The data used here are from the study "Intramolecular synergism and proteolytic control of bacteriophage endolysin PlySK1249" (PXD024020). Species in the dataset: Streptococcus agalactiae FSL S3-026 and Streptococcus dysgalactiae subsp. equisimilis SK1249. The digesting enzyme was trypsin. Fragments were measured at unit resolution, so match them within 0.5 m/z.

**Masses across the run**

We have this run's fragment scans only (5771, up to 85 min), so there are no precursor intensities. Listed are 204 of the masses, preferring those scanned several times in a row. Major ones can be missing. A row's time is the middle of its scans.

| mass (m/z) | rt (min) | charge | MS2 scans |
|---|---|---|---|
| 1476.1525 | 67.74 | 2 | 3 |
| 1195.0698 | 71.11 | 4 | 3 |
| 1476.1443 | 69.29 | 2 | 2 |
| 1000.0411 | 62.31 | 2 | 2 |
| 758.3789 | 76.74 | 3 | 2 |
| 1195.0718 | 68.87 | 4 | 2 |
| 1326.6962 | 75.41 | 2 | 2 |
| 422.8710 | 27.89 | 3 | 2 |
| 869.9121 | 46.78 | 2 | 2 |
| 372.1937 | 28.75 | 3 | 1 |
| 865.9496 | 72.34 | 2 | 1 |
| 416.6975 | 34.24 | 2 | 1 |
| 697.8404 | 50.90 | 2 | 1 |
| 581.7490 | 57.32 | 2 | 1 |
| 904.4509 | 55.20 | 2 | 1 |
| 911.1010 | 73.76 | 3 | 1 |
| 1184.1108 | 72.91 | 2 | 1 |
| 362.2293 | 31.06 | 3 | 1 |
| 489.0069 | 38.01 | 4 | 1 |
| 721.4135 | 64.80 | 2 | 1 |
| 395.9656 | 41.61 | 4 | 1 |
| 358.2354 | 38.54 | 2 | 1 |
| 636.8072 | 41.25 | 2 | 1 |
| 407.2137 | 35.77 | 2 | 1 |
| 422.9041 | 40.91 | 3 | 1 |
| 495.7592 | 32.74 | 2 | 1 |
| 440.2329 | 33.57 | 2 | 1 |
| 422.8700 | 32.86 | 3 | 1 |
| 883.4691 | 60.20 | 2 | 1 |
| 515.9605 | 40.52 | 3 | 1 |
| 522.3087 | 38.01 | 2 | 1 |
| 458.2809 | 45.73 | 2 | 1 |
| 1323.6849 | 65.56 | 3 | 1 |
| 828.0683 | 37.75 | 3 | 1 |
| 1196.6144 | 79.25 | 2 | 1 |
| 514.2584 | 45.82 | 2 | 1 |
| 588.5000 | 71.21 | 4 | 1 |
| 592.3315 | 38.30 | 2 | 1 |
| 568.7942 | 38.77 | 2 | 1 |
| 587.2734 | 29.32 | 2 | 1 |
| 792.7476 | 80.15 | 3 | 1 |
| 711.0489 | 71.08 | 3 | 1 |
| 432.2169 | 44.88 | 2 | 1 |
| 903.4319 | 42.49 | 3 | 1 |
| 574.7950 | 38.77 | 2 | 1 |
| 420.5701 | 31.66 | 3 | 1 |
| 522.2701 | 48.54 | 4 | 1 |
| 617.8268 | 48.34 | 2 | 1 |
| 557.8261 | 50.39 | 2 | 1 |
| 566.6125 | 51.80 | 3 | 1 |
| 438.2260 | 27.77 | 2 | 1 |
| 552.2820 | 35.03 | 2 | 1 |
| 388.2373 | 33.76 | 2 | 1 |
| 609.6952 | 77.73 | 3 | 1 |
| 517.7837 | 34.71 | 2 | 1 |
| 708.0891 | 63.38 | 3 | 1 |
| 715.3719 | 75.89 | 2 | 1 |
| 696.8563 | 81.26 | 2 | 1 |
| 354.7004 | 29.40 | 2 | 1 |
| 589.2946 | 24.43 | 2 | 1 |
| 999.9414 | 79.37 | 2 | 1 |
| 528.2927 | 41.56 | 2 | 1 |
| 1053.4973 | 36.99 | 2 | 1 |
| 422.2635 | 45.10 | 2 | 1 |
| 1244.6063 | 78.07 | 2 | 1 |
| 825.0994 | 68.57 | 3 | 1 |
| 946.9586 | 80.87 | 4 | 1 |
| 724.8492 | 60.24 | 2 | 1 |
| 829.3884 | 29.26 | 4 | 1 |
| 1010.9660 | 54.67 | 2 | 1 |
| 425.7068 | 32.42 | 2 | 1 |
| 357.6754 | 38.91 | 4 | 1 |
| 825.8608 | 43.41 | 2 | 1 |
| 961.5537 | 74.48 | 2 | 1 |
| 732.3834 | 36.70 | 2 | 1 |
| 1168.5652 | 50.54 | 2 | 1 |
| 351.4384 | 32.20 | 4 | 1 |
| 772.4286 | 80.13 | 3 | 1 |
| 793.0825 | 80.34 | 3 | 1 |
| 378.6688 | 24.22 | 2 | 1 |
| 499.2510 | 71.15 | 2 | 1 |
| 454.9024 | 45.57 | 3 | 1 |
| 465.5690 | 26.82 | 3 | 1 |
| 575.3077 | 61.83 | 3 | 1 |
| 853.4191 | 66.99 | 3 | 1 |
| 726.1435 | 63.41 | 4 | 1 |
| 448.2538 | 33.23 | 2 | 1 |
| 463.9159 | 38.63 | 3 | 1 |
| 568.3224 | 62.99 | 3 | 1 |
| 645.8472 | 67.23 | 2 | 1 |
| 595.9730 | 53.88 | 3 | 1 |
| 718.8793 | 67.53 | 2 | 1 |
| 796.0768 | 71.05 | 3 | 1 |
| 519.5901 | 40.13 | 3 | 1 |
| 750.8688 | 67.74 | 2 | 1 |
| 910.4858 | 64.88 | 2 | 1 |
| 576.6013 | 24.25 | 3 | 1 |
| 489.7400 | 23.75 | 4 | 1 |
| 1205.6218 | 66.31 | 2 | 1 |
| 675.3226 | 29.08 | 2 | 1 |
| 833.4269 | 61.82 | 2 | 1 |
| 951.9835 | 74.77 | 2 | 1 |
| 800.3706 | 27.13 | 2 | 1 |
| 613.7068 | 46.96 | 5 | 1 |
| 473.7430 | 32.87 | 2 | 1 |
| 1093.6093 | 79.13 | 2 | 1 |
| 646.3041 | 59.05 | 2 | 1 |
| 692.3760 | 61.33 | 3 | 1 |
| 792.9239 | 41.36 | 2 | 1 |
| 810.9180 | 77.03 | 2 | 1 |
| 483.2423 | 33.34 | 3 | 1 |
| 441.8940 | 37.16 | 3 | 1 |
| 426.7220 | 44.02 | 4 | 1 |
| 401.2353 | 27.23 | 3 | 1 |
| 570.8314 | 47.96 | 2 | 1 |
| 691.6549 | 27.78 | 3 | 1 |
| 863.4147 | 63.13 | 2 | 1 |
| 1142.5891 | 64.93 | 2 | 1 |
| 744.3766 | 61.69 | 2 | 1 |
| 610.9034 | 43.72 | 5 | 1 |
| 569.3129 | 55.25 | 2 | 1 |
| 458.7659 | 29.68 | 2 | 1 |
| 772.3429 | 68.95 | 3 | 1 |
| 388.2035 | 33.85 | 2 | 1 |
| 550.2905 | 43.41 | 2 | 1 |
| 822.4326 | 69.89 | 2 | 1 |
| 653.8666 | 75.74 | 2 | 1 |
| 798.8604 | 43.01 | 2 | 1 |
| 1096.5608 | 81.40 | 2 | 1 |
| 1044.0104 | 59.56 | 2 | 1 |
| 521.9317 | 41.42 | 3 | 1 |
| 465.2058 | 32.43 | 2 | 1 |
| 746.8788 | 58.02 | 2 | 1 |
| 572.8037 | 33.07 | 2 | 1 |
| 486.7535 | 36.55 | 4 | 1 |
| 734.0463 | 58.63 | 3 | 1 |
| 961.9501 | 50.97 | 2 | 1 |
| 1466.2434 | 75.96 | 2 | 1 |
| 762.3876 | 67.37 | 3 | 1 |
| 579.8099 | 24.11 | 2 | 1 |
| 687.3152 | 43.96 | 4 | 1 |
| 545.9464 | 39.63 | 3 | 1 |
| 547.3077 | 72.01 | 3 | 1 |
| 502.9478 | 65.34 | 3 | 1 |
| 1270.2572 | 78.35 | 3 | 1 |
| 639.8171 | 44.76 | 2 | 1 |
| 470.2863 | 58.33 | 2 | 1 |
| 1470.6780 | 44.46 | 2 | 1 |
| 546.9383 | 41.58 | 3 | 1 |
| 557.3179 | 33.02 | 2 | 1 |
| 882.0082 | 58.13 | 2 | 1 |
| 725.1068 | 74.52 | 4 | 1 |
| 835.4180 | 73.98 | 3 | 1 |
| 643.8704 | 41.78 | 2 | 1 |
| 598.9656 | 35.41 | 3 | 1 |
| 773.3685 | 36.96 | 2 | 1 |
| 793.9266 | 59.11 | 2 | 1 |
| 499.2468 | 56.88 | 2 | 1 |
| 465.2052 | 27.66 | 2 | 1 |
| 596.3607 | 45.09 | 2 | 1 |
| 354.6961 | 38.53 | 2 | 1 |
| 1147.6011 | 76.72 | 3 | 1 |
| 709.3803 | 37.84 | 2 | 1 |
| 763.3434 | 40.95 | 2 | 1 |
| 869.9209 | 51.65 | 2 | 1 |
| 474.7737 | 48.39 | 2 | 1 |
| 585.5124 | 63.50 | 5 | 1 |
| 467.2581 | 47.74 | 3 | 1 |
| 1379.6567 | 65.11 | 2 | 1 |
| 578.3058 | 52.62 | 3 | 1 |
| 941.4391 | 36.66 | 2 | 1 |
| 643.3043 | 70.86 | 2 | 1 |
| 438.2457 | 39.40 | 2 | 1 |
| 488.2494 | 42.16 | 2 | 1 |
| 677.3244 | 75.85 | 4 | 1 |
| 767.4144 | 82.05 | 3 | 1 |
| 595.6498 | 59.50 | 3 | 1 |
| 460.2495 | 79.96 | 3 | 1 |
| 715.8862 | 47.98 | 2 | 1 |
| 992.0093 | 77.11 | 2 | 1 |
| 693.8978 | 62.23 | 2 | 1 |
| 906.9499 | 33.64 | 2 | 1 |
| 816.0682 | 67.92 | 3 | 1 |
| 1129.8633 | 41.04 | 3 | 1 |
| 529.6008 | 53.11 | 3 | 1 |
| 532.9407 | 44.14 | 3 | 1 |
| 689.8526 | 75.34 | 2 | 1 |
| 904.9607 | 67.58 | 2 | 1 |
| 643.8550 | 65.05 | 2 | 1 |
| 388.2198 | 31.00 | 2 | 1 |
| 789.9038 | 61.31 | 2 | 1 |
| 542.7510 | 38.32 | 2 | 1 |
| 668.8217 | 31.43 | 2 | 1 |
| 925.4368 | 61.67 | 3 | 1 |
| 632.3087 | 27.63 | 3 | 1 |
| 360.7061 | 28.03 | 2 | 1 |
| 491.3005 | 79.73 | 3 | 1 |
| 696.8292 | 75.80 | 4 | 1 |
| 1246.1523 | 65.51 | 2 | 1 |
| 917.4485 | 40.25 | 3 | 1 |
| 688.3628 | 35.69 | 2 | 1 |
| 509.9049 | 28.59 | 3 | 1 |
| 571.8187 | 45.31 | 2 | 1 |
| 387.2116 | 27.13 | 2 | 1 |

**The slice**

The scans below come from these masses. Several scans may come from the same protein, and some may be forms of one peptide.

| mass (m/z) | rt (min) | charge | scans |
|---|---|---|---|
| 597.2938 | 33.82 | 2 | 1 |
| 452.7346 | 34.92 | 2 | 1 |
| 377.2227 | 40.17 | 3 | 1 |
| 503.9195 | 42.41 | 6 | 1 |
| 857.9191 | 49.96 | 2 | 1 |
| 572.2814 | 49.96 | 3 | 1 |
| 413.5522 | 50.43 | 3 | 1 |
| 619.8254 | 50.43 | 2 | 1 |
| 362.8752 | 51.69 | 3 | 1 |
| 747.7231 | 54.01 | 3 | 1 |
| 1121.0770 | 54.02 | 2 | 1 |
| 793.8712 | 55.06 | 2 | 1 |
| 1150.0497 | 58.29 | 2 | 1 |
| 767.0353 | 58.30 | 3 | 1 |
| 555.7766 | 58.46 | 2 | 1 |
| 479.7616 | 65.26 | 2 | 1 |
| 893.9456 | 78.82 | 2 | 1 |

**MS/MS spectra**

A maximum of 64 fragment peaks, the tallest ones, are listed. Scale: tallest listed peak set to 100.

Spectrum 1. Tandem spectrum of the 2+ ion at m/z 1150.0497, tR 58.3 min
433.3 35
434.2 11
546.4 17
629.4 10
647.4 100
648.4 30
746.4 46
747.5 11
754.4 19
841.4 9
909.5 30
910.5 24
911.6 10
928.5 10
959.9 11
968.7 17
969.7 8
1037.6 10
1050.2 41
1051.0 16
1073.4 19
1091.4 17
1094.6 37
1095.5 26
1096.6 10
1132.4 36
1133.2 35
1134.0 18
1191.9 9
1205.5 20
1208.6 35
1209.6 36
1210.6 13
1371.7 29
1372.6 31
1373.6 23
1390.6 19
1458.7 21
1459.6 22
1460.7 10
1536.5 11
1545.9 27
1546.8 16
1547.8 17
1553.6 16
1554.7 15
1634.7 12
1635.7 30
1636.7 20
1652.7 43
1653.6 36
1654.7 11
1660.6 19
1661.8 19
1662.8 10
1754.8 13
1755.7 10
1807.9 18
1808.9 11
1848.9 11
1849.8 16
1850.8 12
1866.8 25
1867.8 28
Match: VTYQFDSSYNGQYVTLGTAGK, 0.99
Protein: Membrane protein (WA45_09570, A0AAW3HNS3)
Annotated peaks:
433.3 35 y5
434.2 11 y5 13C
546.4 17 y6
629.4 10 y7-H2O
647.4 100 y7
648.4 30 y7 13C
746.4 46 y8
747.5 11 y8 13C
754.4 19 b6
841.4 9 b7
909.5 30 y9
910.5 24 unassigned
911.6 10 unassigned
928.5 10 b8
959.9 11 unassigned
968.7 17 y18++
969.7 8 unassigned
1037.6 10 y10
1050.2 41 y19++
1051.0 16 unassigned
1073.4 19 b9-H2O
1091.4 17 b9
1094.6 37 y11
1095.5 26 y11 13C
1096.6 10 unassigned
1132.4 36 unassigned
1133.2 35 unassigned
1134.0 18 unassigned
1191.9 9 unassigned
1205.5 20 b10
1208.6 35 y12
1209.6 36 unassigned
1210.6 13 unassigned
1371.7 29 y13
1372.6 31 b12-H2O
1373.6 23 unassigned
1390.6 19 b12
1458.7 21 y14
1459.6 22 y14 13C
1460.7 10 unassigned
1536.5 11 unassigned
1545.9 27 y15
1546.8 16 y15 13C
1547.8 17 unassigned
1553.6 16 b13
1554.7 15 b13 13C
1634.7 12 b14-H2O
1635.7 30 b14-NH3
1636.7 20 b14-NH3 13C
1652.7 43 b14
1653.6 36 b14 13C
1654.7 11 unassigned
1660.6 19 unassigned
1661.8 19 unassigned
1662.8 10 unassigned
1754.8 13 unassigned
1755.7 10 unassigned
1807.9 18 y17
1808.9 11 y17 13C
1848.9 11 b16-H2O
1849.8 16 b16-NH3
1850.8 12 b16-NH3 13C
1866.8 25 b16
1867.8 28 b16 13C

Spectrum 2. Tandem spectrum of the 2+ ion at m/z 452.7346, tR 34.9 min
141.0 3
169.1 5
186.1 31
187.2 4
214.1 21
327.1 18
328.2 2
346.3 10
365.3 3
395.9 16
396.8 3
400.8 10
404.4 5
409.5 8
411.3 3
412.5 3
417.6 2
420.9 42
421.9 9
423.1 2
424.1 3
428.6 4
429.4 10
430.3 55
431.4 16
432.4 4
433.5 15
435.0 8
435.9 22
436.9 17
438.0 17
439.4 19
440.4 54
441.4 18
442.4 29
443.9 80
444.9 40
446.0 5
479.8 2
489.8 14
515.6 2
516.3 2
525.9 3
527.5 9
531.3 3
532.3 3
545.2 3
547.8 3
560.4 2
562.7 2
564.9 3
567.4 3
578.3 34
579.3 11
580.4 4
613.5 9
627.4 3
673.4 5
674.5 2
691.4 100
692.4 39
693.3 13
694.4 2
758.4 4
Match: NVLFM[Oxidation]HK, 0.40
Protein: Membrane protein (WA45_09570, A0AAW3HNS3), if the peptide is right
Annotated peaks:
141.0 3 unassigned
169.1 5 unassigned
186.1 31 a2
187.2 4 unassigned
214.1 21 b2
327.1 18 b3
328.2 2 unassigned
346.3 10 y5++
365.3 3 unassigned
395.9 16 y6++
396.8 3 unassigned
400.8 10 unassigned
404.4 5 unassigned
409.5 8 unassigned
411.3 3 unassigned
412.5 3 unassigned
417.6 2 unassigned
420.9 42 unassigned
421.9 9 unassigned
423.1 2 unassigned
424.1 3 unassigned
428.6 4 unassigned
429.4 10 unassigned
430.3 55 unassigned
431.4 16 unassigned
432.4 4 unassigned
433.5 15 unassigned
435.0 8 unassigned
435.9 22 unassigned
436.9 17 unassigned
438.0 17 unassigned
439.4 19 unassigned
440.4 54 unassigned
441.4 18 unassigned
442.4 29 unassigned
443.9 80 parent-H2O++
444.9 40 unassigned
446.0 5 unassigned
479.8 2 unassigned
489.8 14 unassigned
515.6 2 unassigned
516.3 2 unassigned
525.9 3 unassigned
527.5 9 unassigned
531.3 3 unassigned
532.3 3 unassigned
545.2 3 unassigned
547.8 3 unassigned
560.4 2 unassigned
562.7 2 unassigned
564.9 3 unassigned
567.4 3 unassigned
578.3 34 y4
579.3 11 y4 13C
580.4 4 unassigned
613.5 9 unassigned
627.4 3 unassigned
673.4 5 unassigned
674.5 2 unassigned
691.4 100 y5
692.4 39 y5 13C
693.3 13 unassigned
694.4 2 unassigned
758.4 4 b6

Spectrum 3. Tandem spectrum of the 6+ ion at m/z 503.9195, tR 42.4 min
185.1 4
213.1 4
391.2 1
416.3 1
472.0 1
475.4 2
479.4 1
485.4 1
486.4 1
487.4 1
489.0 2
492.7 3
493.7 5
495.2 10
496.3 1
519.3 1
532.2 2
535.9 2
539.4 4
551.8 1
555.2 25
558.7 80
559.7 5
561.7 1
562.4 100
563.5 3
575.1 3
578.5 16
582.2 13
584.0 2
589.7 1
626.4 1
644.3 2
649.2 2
Match: no confident match

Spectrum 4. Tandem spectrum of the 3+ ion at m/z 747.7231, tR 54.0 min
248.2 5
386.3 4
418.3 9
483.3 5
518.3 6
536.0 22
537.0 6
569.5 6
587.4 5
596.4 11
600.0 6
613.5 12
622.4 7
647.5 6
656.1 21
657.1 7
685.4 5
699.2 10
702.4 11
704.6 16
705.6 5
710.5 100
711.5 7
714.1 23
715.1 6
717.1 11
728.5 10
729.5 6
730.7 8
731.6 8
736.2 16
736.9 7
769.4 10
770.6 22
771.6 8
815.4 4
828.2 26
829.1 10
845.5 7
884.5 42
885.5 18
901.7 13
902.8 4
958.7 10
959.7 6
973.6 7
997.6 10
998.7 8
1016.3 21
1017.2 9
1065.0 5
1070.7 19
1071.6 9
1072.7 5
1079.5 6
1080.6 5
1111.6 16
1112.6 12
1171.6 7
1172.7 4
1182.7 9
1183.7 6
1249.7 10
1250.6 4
Match: LPDNFDINNKPQVEVSINGK, 0.99
Protein: Membrane protein (WA45_09570, A0AAW3HNS3)
Annotated peaks:
248.2 5 unassigned
386.3 4 unassigned
418.3 9 unassigned
483.3 5 unassigned
518.3 6 y5
536.0 22 y10++
537.0 6 unassigned
569.5 6 unassigned
587.4 5 b5
596.4 11 unassigned
600.0 6 y11++
613.5 12 unassigned
622.4 7 unassigned
647.5 6 unassigned
656.1 21 unassigned
657.1 7 unassigned
685.4 5 unassigned
699.2 10 b12++
702.4 11 b6
704.6 16 unassigned
705.6 5 unassigned
710.5 100 y19+++
711.5 7 unassigned
714.1 23 y13++
715.1 6 unassigned
717.1 11 unassigned
728.5 10 y7-H2O
729.5 6 y7-H2O 13C
730.7 8 unassigned
731.6 8 unassigned
736.2 16 unassigned
736.9 7 unassigned
769.4 10 unassigned
770.6 22 y14++
771.6 8 unassigned
815.4 4 b7
828.2 26 y15++
829.1 10 unassigned
845.5 7 y8
884.5 42 unassigned
885.5 18 unassigned
901.7 13 y16++
902.8 4 unassigned
958.7 10 y17++
959.7 6 unassigned
973.6 7 y9
997.6 10 unassigned
998.7 8 unassigned
1016.3 21 y18++
1017.2 9 unassigned
1065.0 5 unassigned
1070.7 19 y10
1071.6 9 y10 13C
1072.7 5 unassigned
1079.5 6 unassigned
1080.6 5 unassigned
1111.6 16 unassigned
1112.6 12 unassigned
1171.6 7 b10
1172.7 4 b10 13C
1182.7 9 unassigned
1183.7 6 unassigned
1249.7 10 unassigned
1250.6 4 unassigned

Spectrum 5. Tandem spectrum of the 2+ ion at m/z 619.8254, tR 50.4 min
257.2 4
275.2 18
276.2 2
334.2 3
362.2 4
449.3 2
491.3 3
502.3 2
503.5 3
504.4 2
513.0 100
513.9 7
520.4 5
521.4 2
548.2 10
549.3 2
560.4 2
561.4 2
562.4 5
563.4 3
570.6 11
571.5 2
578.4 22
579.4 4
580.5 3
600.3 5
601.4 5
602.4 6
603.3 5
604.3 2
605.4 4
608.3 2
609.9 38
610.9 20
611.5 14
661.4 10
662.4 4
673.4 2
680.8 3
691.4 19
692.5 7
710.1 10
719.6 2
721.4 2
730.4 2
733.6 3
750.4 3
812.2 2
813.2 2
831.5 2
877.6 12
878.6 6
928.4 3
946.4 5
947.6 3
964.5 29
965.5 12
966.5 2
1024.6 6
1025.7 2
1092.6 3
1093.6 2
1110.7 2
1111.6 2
Match: VDFWISTDKK, 0.99
Protein: Membrane protein (WA45_09570, A0AAW3HNS3)
Annotated peaks:
257.2 4 y2-H2O
275.2 18 y2
276.2 2 unassigned
334.2 3 a3
362.2 4 b3
449.3 2 unassigned
491.3 3 y4
502.3 2 unassigned
503.5 3 unassigned
504.4 2 unassigned
513.0 100 y8++
513.9 7 unassigned
520.4 5 a4
521.4 2 unassigned
548.2 10 b4
549.3 2 b4 13C
560.4 2 y5-H2O
561.4 2 unassigned
562.4 5 unassigned
563.4 3 unassigned
570.6 11 y9++
571.5 2 unassigned
578.4 22 y5
579.4 4 y5 13C
580.5 3 unassigned
600.3 5 unassigned
601.4 5 unassigned
602.4 6 unassigned
603.3 5 unassigned
604.3 2 unassigned
605.4 4 unassigned
608.3 2 unassigned
609.9 38 unassigned
610.9 20 unassigned
611.5 14 unassigned
661.4 10 b5
662.4 4 b5 13C
673.4 2 y6-H2O
680.8 3 unassigned
691.4 19 y6
692.5 7 y6 13C
710.1 10 unassigned
719.6 2 unassigned
721.4 2 unassigned
730.4 2 b6-H2O
733.6 3 unassigned
750.4 3 unassigned
812.2 2 unassigned
813.2 2 unassigned
831.5 2 b7-H2O
877.6 12 y7
878.6 6 y7 13C
928.4 3 unassigned
946.4 5 b8-H2O
947.6 3 b8-H2O 13C
964.5 29 b8
965.5 12 b8 13C
966.5 2 unassigned
1024.6 6 y8
1025.7 2 y8 13C
1092.6 3 b9
1093.6 2 b9 13C
1110.7 2 unassigned
1111.6 2 unassigned

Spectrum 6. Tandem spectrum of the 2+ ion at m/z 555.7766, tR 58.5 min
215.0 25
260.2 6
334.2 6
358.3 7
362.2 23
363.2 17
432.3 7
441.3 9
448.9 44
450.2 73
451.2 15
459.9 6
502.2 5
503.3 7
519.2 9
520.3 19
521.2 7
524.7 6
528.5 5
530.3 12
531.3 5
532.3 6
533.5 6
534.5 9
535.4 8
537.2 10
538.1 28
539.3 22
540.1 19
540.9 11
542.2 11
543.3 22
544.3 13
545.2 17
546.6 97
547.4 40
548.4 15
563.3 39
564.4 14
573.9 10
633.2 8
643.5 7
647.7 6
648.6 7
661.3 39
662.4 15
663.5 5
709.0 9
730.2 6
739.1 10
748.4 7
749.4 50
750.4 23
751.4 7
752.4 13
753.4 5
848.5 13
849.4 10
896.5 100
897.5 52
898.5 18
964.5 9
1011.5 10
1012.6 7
Against scan 5, the neutral mass is about 128.10 Da lighter. The peaks in common include that scan's b3, b5 and b8. Moved by the same mass: that scan's y4 to 363.2 (y3 here), y5 to 450.2 (y4 here), y6 to 563.3 (y5 here), y7 to 749.4 (y6 here), y8 to 896.5 (y7 here).
Match: VDFWISTDK, 0.99
Protein: Membrane protein (WA45_09570, A0AAW3HNS3)
Annotated peaks:
215.0 25 b2
260.2 6 unassigned
334.2 6 a3
358.3 7 unassigned
362.2 23 b3
363.2 17 y3
432.3 7 y4-H2O
441.3 9 unassigned
448.9 44 y7++
450.2 73 y4
451.2 15 y4 13C
459.9 6 unassigned
502.2 5 unassigned
503.3 7 unassigned
519.2 9 unassigned
520.3 19 unassigned
521.2 7 unassigned
524.7 6 unassigned
528.5 5 unassigned
530.3 12 b4-H2O
531.3 5 b4-H2O 13C
532.3 6 unassigned
533.5 6 unassigned
534.5 9 unassigned
535.4 8 unassigned
537.2 10 unassigned
538.1 28 unassigned
539.3 22 unassigned
540.1 19 unassigned
540.9 11 unassigned
542.2 11 unassigned
543.3 22 unassigned
544.3 13 unassigned
545.2 17 unassigned
546.6 97 parent-H2O++
547.4 40 unassigned
548.4 15 unassigned
563.3 39 y5
564.4 14 y5 13C
573.9 10 unassigned
633.2 8 a5
643.5 7 b5-H2O
647.7 6 unassigned
648.6 7 unassigned
661.3 39 b5
662.4 15 b5 13C
663.5 5 unassigned
709.0 9 unassigned
730.2 6 unassigned
739.1 10 unassigned
748.4 7 b6
749.4 50 y6
750.4 23 y6 13C
751.4 7 unassigned
752.4 13 unassigned
753.4 5 unassigned
848.5 13 unassigned
849.4 10 unassigned
896.5 100 y7
897.5 52 y7 13C
898.5 18 unassigned
964.5 9 b8
1011.5 10 y8
1012.6 7 y8 13C

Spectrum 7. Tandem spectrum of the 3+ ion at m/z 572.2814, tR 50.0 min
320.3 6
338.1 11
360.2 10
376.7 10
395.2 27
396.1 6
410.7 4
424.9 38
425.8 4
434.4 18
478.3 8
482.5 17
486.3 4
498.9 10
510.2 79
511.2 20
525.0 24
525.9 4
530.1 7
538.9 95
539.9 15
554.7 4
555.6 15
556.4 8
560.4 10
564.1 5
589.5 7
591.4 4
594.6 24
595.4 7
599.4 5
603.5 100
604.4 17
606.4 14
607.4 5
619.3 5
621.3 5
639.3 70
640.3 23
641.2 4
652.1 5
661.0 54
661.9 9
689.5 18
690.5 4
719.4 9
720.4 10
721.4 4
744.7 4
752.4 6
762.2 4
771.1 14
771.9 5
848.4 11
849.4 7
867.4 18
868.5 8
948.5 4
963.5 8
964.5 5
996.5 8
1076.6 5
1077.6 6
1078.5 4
Match: KVSYQIEDLEDGYR, 0.99
Protein: Membrane protein (WA45_09570, A0AAW3HNS3)
Annotated peaks:
320.3 6 unassigned
338.1 11 y2
360.2 10 b6++
376.7 10 y6++
395.2 27 y3
396.1 6 y3 13C
410.7 4 unassigned
424.9 38 b7++
425.8 4 unassigned
434.4 18 y7++
478.3 8 b4
482.5 17 b8++
486.3 4 unassigned
498.9 10 y8++
510.2 79 y4
511.2 20 y4 13C
525.0 24 unassigned
525.9 4 unassigned
530.1 7 unassigned
538.9 95 b9++
539.9 15 unassigned
554.7 4 unassigned
555.6 15 y9++
556.4 8 unassigned
560.4 10 unassigned
564.1 5 unassigned
589.5 7 unassigned
591.4 4 unassigned
594.6 24 unassigned
595.4 7 unassigned
599.4 5 unassigned
603.5 100 b10++
604.4 17 unassigned
606.4 14 b5
607.4 5 b5 13C
619.3 5 y10++
621.3 5 y5-H2O
639.3 70 y5
640.3 23 y5 13C
641.2 4 unassigned
652.1 5 unassigned
661.0 54 b11++
661.9 9 unassigned
689.5 18 b12++
690.5 4 unassigned
719.4 9 b6
720.4 10 unassigned
721.4 4 unassigned
744.7 4 unassigned
752.4 6 y6
762.2 4 unassigned
771.1 14 b13++
771.9 5 unassigned
848.4 11 b7
849.4 7 unassigned
867.4 18 y7
868.5 8 y7 13C
948.5 4 unassigned
963.5 8 b8
964.5 5 b8 13C
996.5 8 y8
1076.6 5 b9
1077.6 6 unassigned
1078.5 4 unassigned

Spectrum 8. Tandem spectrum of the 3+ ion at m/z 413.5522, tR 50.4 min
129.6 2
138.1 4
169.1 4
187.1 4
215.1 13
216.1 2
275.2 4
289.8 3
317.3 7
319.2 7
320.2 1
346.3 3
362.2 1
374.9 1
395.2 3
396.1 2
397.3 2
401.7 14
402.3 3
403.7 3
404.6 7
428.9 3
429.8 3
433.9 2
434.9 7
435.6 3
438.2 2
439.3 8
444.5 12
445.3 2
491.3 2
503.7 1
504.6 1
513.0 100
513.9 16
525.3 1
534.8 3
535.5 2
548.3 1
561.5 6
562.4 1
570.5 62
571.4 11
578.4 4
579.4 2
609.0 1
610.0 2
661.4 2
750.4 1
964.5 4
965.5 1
The same neutral mass as scan 5, in a different charge state and at about the same time. Recurring here: scan 5's b8, y2, y5, y8++ and y9++.
Match: VDFWISTDKK, 0.99
Protein: Membrane protein (WA45_09570, A0AAW3HNS3)
Annotated peaks:
129.6 2 unassigned
138.1 4 y2++
169.1 4 unassigned
187.1 4 a2
215.1 13 b2
216.1 2 unassigned
275.2 4 y2
289.8 3 y5++
317.3 7 unassigned
319.2 7 unassigned
320.2 1 unassigned
346.3 3 y6++
362.2 1 unassigned
374.9 1 unassigned
395.2 3 unassigned
396.1 2 unassigned
397.3 2 unassigned
401.7 14 unassigned
402.3 3 unassigned
403.7 3 unassigned
404.6 7 unassigned
428.9 3 unassigned
429.8 3 unassigned
433.9 2 unassigned
434.9 7 unassigned
435.6 3 unassigned
438.2 2 unassigned
439.3 8 y7++
444.5 12 unassigned
445.3 2 unassigned
491.3 2 unassigned
503.7 1 unassigned
504.6 1 unassigned
513.0 100 y8++
513.9 16 unassigned
525.3 1 unassigned
534.8 3 unassigned
535.5 2 unassigned
548.3 1 unassigned
561.5 6 unassigned
562.4 1 unassigned
570.5 62 y9++
571.4 11 unassigned
578.4 4 y5
579.4 2 y5 13C
609.0 1 unassigned
610.0 2 unassigned
661.4 2 unassigned
750.4 1 unassigned
964.5 4 b8
965.5 1 b8 13C

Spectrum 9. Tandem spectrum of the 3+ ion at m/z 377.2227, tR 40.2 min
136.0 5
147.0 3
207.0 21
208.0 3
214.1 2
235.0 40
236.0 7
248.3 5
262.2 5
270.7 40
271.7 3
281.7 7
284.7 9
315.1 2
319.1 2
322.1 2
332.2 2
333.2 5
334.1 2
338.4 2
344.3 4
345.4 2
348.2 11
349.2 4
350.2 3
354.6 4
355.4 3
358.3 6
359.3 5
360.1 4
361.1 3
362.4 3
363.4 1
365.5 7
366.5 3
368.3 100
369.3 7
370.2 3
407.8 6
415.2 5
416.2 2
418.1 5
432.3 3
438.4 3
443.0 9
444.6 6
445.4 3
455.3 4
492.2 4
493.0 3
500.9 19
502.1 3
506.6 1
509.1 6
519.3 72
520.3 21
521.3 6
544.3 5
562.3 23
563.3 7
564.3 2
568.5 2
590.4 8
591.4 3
Match: LKNVLFMHK, 0.55
Protein: Membrane protein (WA45_09570, A0AAW3HNS3), if the peptide is right
Annotated peaks:
136.0 5 unassigned
147.0 3 y1
207.0 21 unassigned
208.0 3 unassigned
214.1 2 unassigned
235.0 40 unassigned
236.0 7 unassigned
248.3 5 unassigned
262.2 5 unassigned
270.7 40 unassigned
271.7 3 unassigned
281.7 7 unassigned
284.7 9 b5++
315.1 2 unassigned
319.1 2 unassigned
322.1 2 unassigned
332.2 2 unassigned
333.2 5 unassigned
334.1 2 unassigned
338.4 2 unassigned
344.3 4 unassigned
345.4 2 unassigned
348.2 11 unassigned
349.2 4 unassigned
350.2 3 unassigned
354.6 4 unassigned
355.4 3 unassigned
358.3 6 unassigned
359.3 5 unassigned
360.1 4 unassigned
361.1 3 unassigned
362.4 3 unassigned
363.4 1 unassigned
365.5 7 unassigned
366.5 3 unassigned
368.3 100 unassigned
369.3 7 unassigned
370.2 3 unassigned
407.8 6 unassigned
415.2 5 unassigned
416.2 2 unassigned
418.1 5 unassigned
432.3 3 unassigned
438.4 3 unassigned
443.0 9 unassigned
444.6 6 unassigned
445.4 3 unassigned
455.3 4 b4
492.2 4 unassigned
493.0 3 unassigned
500.9 19 unassigned
502.1 3 unassigned
506.6 1 unassigned
509.1 6 unassigned
519.3 72 unassigned
520.3 21 unassigned
521.3 6 unassigned
544.3 5 unassigned
562.3 23 y4
563.3 7 y4 13C
564.3 2 unassigned
568.5 2 b5
590.4 8 unassigned
591.4 3 unassigned

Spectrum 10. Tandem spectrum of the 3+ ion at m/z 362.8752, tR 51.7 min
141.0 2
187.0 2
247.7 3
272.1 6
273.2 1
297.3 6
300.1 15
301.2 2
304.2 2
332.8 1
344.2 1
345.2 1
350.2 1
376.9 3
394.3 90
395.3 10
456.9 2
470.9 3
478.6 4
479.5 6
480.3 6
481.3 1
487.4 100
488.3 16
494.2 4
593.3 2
Match: LWGHLGYLK, 0.99
Protein: Membrane protein (WA45_09570, A0AAW3HNS3)
Annotated peaks:
141.0 2 unassigned
187.0 2 unassigned
247.7 3 b4++
272.1 6 a2
273.2 1 unassigned
297.3 6 y5++
300.1 15 b2
301.2 2 unassigned
304.2 2 unassigned
332.8 1 unassigned
344.2 1 unassigned
345.2 1 unassigned
350.2 1 unassigned
376.9 3 unassigned
394.3 90 y7++
395.3 10 unassigned
456.9 2 unassigned
470.9 3 b8++
478.6 4 unassigned
479.5 6 unassigned
480.3 6 unassigned
481.3 1 unassigned
487.4 100 y8++
488.3 16 unassigned
494.2 4 b4
593.3 2 y5

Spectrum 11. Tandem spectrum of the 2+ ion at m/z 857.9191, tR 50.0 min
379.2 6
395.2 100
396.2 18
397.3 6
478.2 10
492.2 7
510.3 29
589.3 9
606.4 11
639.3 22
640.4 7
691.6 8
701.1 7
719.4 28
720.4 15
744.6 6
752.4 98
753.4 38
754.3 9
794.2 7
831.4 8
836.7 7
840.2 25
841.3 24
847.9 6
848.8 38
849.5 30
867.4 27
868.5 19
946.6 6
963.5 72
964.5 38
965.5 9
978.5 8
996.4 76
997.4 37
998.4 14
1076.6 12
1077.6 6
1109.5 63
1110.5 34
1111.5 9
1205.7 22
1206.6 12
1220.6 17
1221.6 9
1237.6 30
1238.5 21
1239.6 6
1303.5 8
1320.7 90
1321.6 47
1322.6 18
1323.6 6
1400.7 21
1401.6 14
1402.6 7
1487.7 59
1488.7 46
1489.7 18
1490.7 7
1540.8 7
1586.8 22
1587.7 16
Same neutral mass as scan 7, in a different charge state and at about the same time. Recurring here: scan 7's b8, b9, y3, y4, y5, y6, y7 and y8.
Match: KVSYQIEDLEDGYR, 0.99
Protein: Membrane protein (WA45_09570, A0AAW3HNS3)
Annotated peaks:
379.2 6 unassigned
395.2 100 y3
396.2 18 y3 13C
397.3 6 unassigned
478.2 10 b4
492.2 7 y4-H2O
510.3 29 y4
589.3 9 b5-NH3
606.4 11 b5
639.3 22 y5
640.4 7 y5 13C
691.6 8 a6
701.1 7 y11++
719.4 28 b6
720.4 15 b6 13C
744.6 6 y12++
752.4 98 y6
753.4 38 y6 13C
754.3 9 unassigned
794.2 7 unassigned
831.4 8 b7-NH3
836.7 7 unassigned
840.2 25 unassigned
841.3 24 unassigned
847.9 6 unassigned
848.8 38 parent-H2O++
849.5 30 unassigned
867.4 27 y7
868.5 19 y7 13C
946.6 6 b8-NH3
963.5 72 b8
964.5 38 b8 13C
965.5 9 unassigned
978.5 8 y8-H2O
996.4 76 y8
997.4 37 y8 13C
998.4 14 unassigned
1076.6 12 b9
1077.6 6 b9 13C
1109.5 63 y9
1110.5 34 y9 13C
1111.5 9 unassigned
1205.7 22 b10
1206.6 12 b10 13C
1220.6 17 y10-NH3
1221.6 9 y10-NH3 13C
1237.6 30 y10
1238.5 21 y10 13C
1239.6 6 unassigned
1303.5 8 b11-NH3
1320.7 90 b11
1321.6 47 b11 13C
1322.6 18 unassigned
1323.6 6 unassigned
1400.7 21 y11
1401.6 14 y11 13C
1402.6 7 unassigned
1487.7 59 y12
1488.7 46 y12 13C
1489.7 18 unassigned
1490.7 7 unassigned
1540.8 7 b13
1586.8 22 y13
1587.7 16 y13 13C

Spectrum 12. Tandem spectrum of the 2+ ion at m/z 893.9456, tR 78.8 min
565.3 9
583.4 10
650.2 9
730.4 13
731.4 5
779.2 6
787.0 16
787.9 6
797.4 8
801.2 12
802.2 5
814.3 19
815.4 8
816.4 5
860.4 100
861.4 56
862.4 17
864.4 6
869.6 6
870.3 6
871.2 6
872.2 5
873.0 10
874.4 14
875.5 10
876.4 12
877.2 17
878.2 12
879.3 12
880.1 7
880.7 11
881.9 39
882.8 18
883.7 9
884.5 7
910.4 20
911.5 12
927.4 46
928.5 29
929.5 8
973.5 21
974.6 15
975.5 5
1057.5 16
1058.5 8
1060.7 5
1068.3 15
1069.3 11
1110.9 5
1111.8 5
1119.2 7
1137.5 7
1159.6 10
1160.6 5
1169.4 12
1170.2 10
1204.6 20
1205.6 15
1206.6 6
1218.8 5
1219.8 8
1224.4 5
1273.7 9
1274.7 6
Match: DVGELNWIPISDWDK, 0.90
Protein: Membrane protein (WA45_09570, A0AAW3HNS3)
Annotated peaks:
565.3 9 unassigned
583.4 10 unassigned
650.2 9 y5
730.4 13 unassigned
731.4 5 unassigned
779.2 6 unassigned
787.0 16 y13++
787.9 6 unassigned
797.4 8 b7-NH3
801.2 12 unassigned
802.2 5 unassigned
814.3 19 b7
815.4 8 b7 13C
816.4 5 unassigned
860.4 100 y7
861.4 56 y7 13C
862.4 17 unassigned
864.4 6 unassigned
869.6 6 unassigned
870.3 6 unassigned
871.2 6 unassigned
872.2 5 unassigned
873.0 10 unassigned
874.4 14 unassigned
875.5 10 unassigned
876.4 12 unassigned
877.2 17 unassigned
878.2 12 unassigned
879.3 12 unassigned
880.1 7 unassigned
880.7 11 unassigned
881.9 39 unassigned
882.8 18 unassigned
883.7 9 unassigned
884.5 7 unassigned
910.4 20 b8-NH3
911.5 12 b8-NH3 13C
927.4 46 b8
928.5 29 b8 13C
929.5 8 unassigned
973.5 21 y8
974.6 15 y8 13C
975.5 5 unassigned
1057.5 16 unassigned
1058.5 8 unassigned
1060.7 5 unassigned
1068.3 15 unassigned
1069.3 11 unassigned
1110.9 5 unassigned
1111.8 5 unassigned
1119.2 7 unassigned
1137.5 7 b10
1159.6 10 y9
1160.6 5 y9 13C
1169.4 12 unassigned
1170.2 10 unassigned
1204.6 20 unassigned
1205.6 15 unassigned
1206.6 6 unassigned
1218.8 5 unassigned
1219.8 8 unassigned
1224.4 5 b11
1273.7 9 y10
1274.7 6 y10 13C

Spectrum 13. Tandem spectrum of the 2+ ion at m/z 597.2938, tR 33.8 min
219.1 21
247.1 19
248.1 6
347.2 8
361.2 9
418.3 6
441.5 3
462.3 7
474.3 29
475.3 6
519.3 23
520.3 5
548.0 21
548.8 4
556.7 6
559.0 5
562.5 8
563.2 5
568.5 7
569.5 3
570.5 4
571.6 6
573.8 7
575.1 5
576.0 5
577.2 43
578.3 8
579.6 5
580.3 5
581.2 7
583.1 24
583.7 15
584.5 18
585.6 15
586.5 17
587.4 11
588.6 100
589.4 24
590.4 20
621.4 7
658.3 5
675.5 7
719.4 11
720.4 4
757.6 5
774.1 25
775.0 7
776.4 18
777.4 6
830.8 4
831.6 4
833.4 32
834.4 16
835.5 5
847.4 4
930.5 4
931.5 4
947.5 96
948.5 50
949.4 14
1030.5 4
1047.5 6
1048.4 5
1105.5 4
Match: VFNGGEAGDTVK, 0.99
Protein: Membrane protein (WA45_09570, A0AAW3HNS3)
Annotated peaks:
219.1 21 a2
247.1 19 b2
248.1 6 unassigned
347.2 8 y3
361.2 9 b3
418.3 6 b4
441.5 3 unassigned
462.3 7 y4
474.3 29 y10++
475.3 6 b5
519.3 23 y5
520.3 5 y5 13C
548.0 21 y11++
548.8 4 unassigned
556.7 6 unassigned
559.0 5 unassigned
562.5 8 unassigned
563.2 5 unassigned
568.5 7 unassigned
569.5 3 unassigned
570.5 4 unassigned
571.6 6 unassigned
573.8 7 unassigned
575.1 5 unassigned
576.0 5 unassigned
577.2 43 unassigned
578.3 8 unassigned
579.6 5 unassigned
580.3 5 unassigned
581.2 7 unassigned
583.1 24 unassigned
583.7 15 unassigned
584.5 18 unassigned
585.6 15 unassigned
586.5 17 unassigned
587.4 11 unassigned
588.6 100 parent-H2O++
589.4 24 unassigned
590.4 20 y6
621.4 7 unassigned
658.3 5 b7-NH3
675.5 7 unassigned
719.4 11 y7
720.4 4 y7 13C
757.6 5 unassigned
774.1 25 unassigned
775.0 7 unassigned
776.4 18 y8
777.4 6 y8 13C
830.8 4 unassigned
831.6 4 unassigned
833.4 32 y9
834.4 16 y9 13C
835.5 5 unassigned
847.4 4 b9
930.5 4 unassigned
931.5 4 unassigned
947.5 96 y10
948.5 50 unassigned
949.4 14 unassigned
1030.5 4 b11-NH3
1047.5 6 b11
1048.4 5 b11 13C
1105.5 4 unassigned

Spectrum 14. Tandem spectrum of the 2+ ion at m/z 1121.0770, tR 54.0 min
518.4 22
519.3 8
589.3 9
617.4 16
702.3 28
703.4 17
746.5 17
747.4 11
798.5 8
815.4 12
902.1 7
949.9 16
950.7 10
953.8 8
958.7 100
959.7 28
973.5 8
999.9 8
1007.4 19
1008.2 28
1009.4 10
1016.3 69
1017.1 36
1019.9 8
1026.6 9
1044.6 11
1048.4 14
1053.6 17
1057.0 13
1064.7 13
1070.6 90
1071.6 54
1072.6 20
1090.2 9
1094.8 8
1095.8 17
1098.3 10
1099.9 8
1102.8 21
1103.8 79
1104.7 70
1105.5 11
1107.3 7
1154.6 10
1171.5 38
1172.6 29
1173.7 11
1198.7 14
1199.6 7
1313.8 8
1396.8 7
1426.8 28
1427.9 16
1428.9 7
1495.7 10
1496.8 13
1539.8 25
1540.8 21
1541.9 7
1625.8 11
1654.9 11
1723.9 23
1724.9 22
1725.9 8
The same neutral mass as scan 4, in a different charge state and at about the same time. The peaks in common include scan 4's b6, b7, b10, y5, y9, y10, y17++ and y18++.
Match: LPDNFDINNKPQVEVSINGK, 0.99
Protein: Membrane protein (WA45_09570, A0AAW3HNS3)
Annotated peaks:
518.4 22 y5
519.3 8 y5 13C
589.3 9 unassigned
617.4 16 y6
702.3 28 b6
703.4 17 b6 13C
746.5 17 y7
747.4 11 unassigned
798.5 8 unassigned
815.4 12 b7
902.1 7 unassigned
949.9 16 unassigned
950.7 10 unassigned
953.8 8 unassigned
958.7 100 y17++
959.7 28 unassigned
973.5 8 y9
999.9 8 unassigned
1007.4 19 unassigned
1008.2 28 unassigned
1009.4 10 unassigned
1016.3 69 y18++
1017.1 36 unassigned
1019.9 8 unassigned
1026.6 9 b9-NH3
1044.6 11 unassigned
1048.4 14 unassigned
1053.6 17 unassigned
1057.0 13 unassigned
1064.7 13 y19++
1070.6 90 y10
1071.6 54 y10 13C
1072.6 20 unassigned
1090.2 9 unassigned
1094.8 8 unassigned
1095.8 17 unassigned
1098.3 10 unassigned
1099.9 8 unassigned
1102.8 21 unassigned
1103.8 79 unassigned
1104.7 70 unassigned
1105.5 11 unassigned
1107.3 7 unassigned
1154.6 10 b10-NH3
1171.5 38 b10
1172.6 29 b10 13C
1173.7 11 unassigned
1198.7 14 y11
1199.6 7 y11 13C
1313.8 8 unassigned
1396.8 7 b12
1426.8 28 y13
1427.9 16 y13 13C
1428.9 7 unassigned
1495.7 10 b13
1496.8 13 unassigned
1539.8 25 y14
1540.8 21 y14 13C
1541.9 7 unassigned
1625.8 11 unassigned
1654.9 11 y15
1723.9 23 b15
1724.9 22 b15 13C
1725.9 8 unassigned

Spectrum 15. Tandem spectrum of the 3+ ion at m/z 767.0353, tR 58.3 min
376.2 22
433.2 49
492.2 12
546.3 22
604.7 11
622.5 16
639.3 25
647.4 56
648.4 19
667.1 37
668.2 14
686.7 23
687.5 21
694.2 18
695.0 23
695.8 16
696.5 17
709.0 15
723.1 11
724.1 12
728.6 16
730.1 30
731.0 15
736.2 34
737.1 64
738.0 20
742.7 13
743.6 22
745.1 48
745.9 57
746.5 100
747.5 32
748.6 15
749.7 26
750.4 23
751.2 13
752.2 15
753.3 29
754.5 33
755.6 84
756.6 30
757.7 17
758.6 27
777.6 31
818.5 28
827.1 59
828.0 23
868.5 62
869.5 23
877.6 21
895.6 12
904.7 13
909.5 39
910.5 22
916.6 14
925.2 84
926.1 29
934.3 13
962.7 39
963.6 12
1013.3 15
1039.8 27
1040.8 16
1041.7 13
The same neutral mass as scan 1, at another charge and at about the same time. Shared peaks include that scan's b6, y5, y6, y7, y8 and y9.
Match: VTYQFDSSYNGQYVTLGTAGK, 0.99
Protein: Membrane protein (WA45_09570, A0AAW3HNS3)
Annotated peaks:
376.2 22 y4
433.2 49 y5
492.2 12 b4
546.3 22 y6
604.7 11 unassigned
622.5 16 unassigned
639.3 25 b5
647.4 56 y7
648.4 19 y7 13C
667.1 37 unassigned
668.2 14 unassigned
686.7 23 unassigned
687.5 21 unassigned
694.2 18 unassigned
695.0 23 unassigned
695.8 16 unassigned
696.5 17 unassigned
709.0 15 unassigned
723.1 11 unassigned
724.1 12 unassigned
728.6 16 unassigned
730.1 30 y14++
731.0 15 unassigned
736.2 34 unassigned
737.1 64 unassigned
738.0 20 unassigned
742.7 13 unassigned
743.6 22 unassigned
745.1 48 unassigned
745.9 57 unassigned
746.5 100 y8
747.5 32 y8 13C
748.6 15 unassigned
749.7 26 unassigned
750.4 23 unassigned
751.2 13 unassigned
752.2 15 unassigned
753.3 29 unassigned
754.5 33 b6
755.6 84 unassigned
756.6 30 unassigned
757.7 17 unassigned
758.6 27 unassigned
777.6 31 b13++
818.5 28 unassigned
827.1 59 b14++
828.0 23 unassigned
868.5 62 b15-H2O++
869.5 23 unassigned
877.6 21 b15++
895.6 12 unassigned
904.7 13 y17++
909.5 39 y9
910.5 22 y9 13C
916.6 14 unassigned
925.2 84 b16-H2O++
926.1 29 unassigned
934.3 13 b16++
962.7 39 b17++
963.6 12 unassigned
1013.3 15 b18++
1039.8 27 unassigned
1040.8 16 unassigned
1041.7 13 unassigned

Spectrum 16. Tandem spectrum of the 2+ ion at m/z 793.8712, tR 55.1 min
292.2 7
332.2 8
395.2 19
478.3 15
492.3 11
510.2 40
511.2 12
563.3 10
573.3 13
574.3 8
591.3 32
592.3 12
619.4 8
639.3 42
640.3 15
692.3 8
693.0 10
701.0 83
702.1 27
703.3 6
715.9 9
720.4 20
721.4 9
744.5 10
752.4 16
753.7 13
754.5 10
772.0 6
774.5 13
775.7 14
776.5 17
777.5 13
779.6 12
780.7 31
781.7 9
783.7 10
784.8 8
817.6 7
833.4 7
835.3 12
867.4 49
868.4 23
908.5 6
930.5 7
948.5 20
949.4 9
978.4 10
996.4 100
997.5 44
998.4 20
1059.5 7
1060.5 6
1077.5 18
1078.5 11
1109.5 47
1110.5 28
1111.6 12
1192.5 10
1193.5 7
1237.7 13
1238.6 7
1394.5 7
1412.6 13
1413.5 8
Against scan 7, this peptide measures about 128.09 Da lighter. The peaks in common include that scan's y3, y4, y5, y6, y7, y8 and y10++. Moved by the same mass: scan 7's b5 to 478.3 (b4 here), b6 to 591.3 (b5 here), b7 to 720.4 (b6 here), b8 to 835.3 (b7 here), b9 to 948.5 (b8 here).
Match: VSYQIEDLEDGYR, 0.99
Protein: Membrane protein (WA45_09570, A0AAW3HNS3)
Annotated peaks:
292.2 7 unassigned
332.2 8 b3-H2O
395.2 19 y3
478.3 15 b4
492.3 11 unassigned
510.2 40 y4
511.2 12 y4 13C
563.3 10 a5
573.3 13 b5-H2O
574.3 8 unassigned
591.3 32 b5
592.3 12 b5 13C
619.4 8 y10++
639.3 42 y5
640.3 15 y5 13C
692.3 8 unassigned
693.0 10 unassigned
701.0 83 y11++
702.1 27 unassigned
703.3 6 unassigned
715.9 9 unassigned
720.4 20 b6
721.4 9 b6 13C
744.5 10 y12++
752.4 16 y6
753.7 13 unassigned
754.5 10 unassigned
772.0 6 unassigned
774.5 13 unassigned
775.7 14 unassigned
776.5 17 unassigned
777.5 13 unassigned
779.6 12 unassigned
780.7 31 unassigned
781.7 9 unassigned
783.7 10 unassigned
784.8 8 unassigned
817.6 7 unassigned
833.4 7 unassigned
835.3 12 b7
867.4 49 y7
868.4 23 y7 13C
908.5 6 unassigned
930.5 7 b8-H2O
948.5 20 b8
949.4 9 b8 13C
978.4 10 y8-H2O
996.4 100 y8
997.5 44 y8 13C
998.4 20 unassigned
1059.5 7 b9-H2O
1060.5 6 unassigned
1077.5 18 b9
1078.5 11 b9 13C
1109.5 47 y9
1110.5 28 y9 13C
1111.6 12 unassigned
1192.5 10 b10
1193.5 7 b10 13C
1237.7 13 y10
1238.6 7 y10 13C
1394.5 7 b12-H2O
1412.6 13 b12
1413.5 8 b12 13C

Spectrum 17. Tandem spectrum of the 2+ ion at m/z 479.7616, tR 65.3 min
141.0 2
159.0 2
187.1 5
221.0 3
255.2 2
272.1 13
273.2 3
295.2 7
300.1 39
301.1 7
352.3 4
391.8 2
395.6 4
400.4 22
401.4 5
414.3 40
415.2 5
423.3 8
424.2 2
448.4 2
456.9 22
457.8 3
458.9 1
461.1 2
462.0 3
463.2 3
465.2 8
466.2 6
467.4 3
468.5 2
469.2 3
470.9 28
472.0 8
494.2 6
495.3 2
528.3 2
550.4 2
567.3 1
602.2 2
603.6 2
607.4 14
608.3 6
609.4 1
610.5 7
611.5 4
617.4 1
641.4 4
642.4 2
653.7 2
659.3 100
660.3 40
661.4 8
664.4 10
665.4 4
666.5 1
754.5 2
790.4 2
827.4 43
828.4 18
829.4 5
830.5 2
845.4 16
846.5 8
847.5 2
Relative to scan 10, this peptide measures about 128.10 Da lighter. The peaks in common include scan 10's b2 and b4. Moved by the same mass, divided by the ion's charge: that scan's y5 to 465.2 (y4 here), y8++ to 423.3 (y7++ here).
Match: LWGHLGYL, 0.99
Protein: Membrane protein (WA45_09570, A0AAW3HNS3)
Annotated peaks:
141.0 2 unassigned
159.0 2 unassigned
187.1 5 unassigned
221.0 3 unassigned
255.2 2 unassigned
272.1 13 a2
273.2 3 unassigned
295.2 7 y2
300.1 39 b2
301.1 7 unassigned
352.3 4 y3
391.8 2 unassigned
395.6 4 unassigned
400.4 22 unassigned
401.4 5 unassigned
414.3 40 b7++
415.2 5 unassigned
423.3 8 y7++
424.2 2 unassigned
448.4 2 unassigned
456.9 22 unassigned
457.8 3 unassigned
458.9 1 unassigned
461.1 2 unassigned
462.0 3 unassigned
463.2 3 unassigned
465.2 8 y4
466.2 6 unassigned
467.4 3 unassigned
468.5 2 unassigned
469.2 3 unassigned
470.9 28 parent-H2O++
472.0 8 unassigned
494.2 6 b4
495.3 2 b4 13C
528.3 2 unassigned
550.4 2 unassigned
567.3 1 unassigned
602.2 2 unassigned
603.6 2 unassigned
607.4 14 b5
608.3 6 b5 13C
609.4 1 unassigned
610.5 7 unassigned
611.5 4 unassigned
617.4 1 unassigned
641.4 4 unassigned
642.4 2 unassigned
653.7 2 unassigned
659.3 100 y6
660.3 40 y6 13C
661.4 8 unassigned
664.4 10 b6
665.4 4 b6 13C
666.5 1 unassigned
754.5 2 unassigned
790.4 2 unassigned
827.4 43 b7
828.4 18 b7 13C
829.4 5 unassigned
830.5 2 unassigned
845.4 16 y7
846.5 8 y7 13C
847.5 2 unassigned

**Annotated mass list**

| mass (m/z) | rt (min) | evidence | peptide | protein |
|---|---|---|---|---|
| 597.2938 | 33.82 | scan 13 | VFNGGEAGDTVK | Membrane protein (A0AAW3HNS3) |
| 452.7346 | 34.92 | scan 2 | NVLFM[Oxidation]HK (only a guess) | Membrane protein (A0AAW3HNS3), if the peptide is right |
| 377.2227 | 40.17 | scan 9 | LKNVLFMHK (uncertain) | Membrane protein (A0AAW3HNS3), if the peptide is right |
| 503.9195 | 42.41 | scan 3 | not assigned | - |
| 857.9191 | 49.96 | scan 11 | KVSYQIEDLEDGYR | Membrane protein (A0AAW3HNS3) |
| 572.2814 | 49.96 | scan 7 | KVSYQIEDLEDGYR | Membrane protein (A0AAW3HNS3) |
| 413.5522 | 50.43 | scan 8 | VDFWISTDKK | Membrane protein (A0AAW3HNS3) |
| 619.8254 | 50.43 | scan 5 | VDFWISTDKK | Membrane protein (A0AAW3HNS3) |
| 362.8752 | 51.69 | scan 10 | LWGHLGYLK | Membrane protein (A0AAW3HNS3) |
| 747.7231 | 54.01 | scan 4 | LPDNFDINNKPQVEVSINGK | Membrane protein (A0AAW3HNS3) |
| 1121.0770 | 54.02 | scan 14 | LPDNFDINNKPQVEVSINGK | Membrane protein (A0AAW3HNS3) |
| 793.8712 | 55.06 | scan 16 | VSYQIEDLEDGYR | Membrane protein (A0AAW3HNS3) |
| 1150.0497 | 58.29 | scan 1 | VTYQFDSSYNGQYVTLGTAGK | Membrane protein (A0AAW3HNS3) |
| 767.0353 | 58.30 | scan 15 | VTYQFDSSYNGQYVTLGTAGK | Membrane protein (A0AAW3HNS3) |
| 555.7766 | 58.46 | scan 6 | VDFWISTDK | Membrane protein (A0AAW3HNS3) |
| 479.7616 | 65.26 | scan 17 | LWGHLGYL | Membrane protein (A0AAW3HNS3) |
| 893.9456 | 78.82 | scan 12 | DVGELNWIPISDWDK | Membrane protein (A0AAW3HNS3) |

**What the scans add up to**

- Scans 1, 4, 5, 6, 7, 8, 10, 11, 12, 13, 14, 15, 16 and 17: 10 peptides of Membrane protein (WA45_09570, A0AAW3HNS3). These scans cover residues 49-89, 92-105, 108-119, 135-149, 154-163 and 169-177 of its 627 residues. Scans 2 and 9 may belong here too.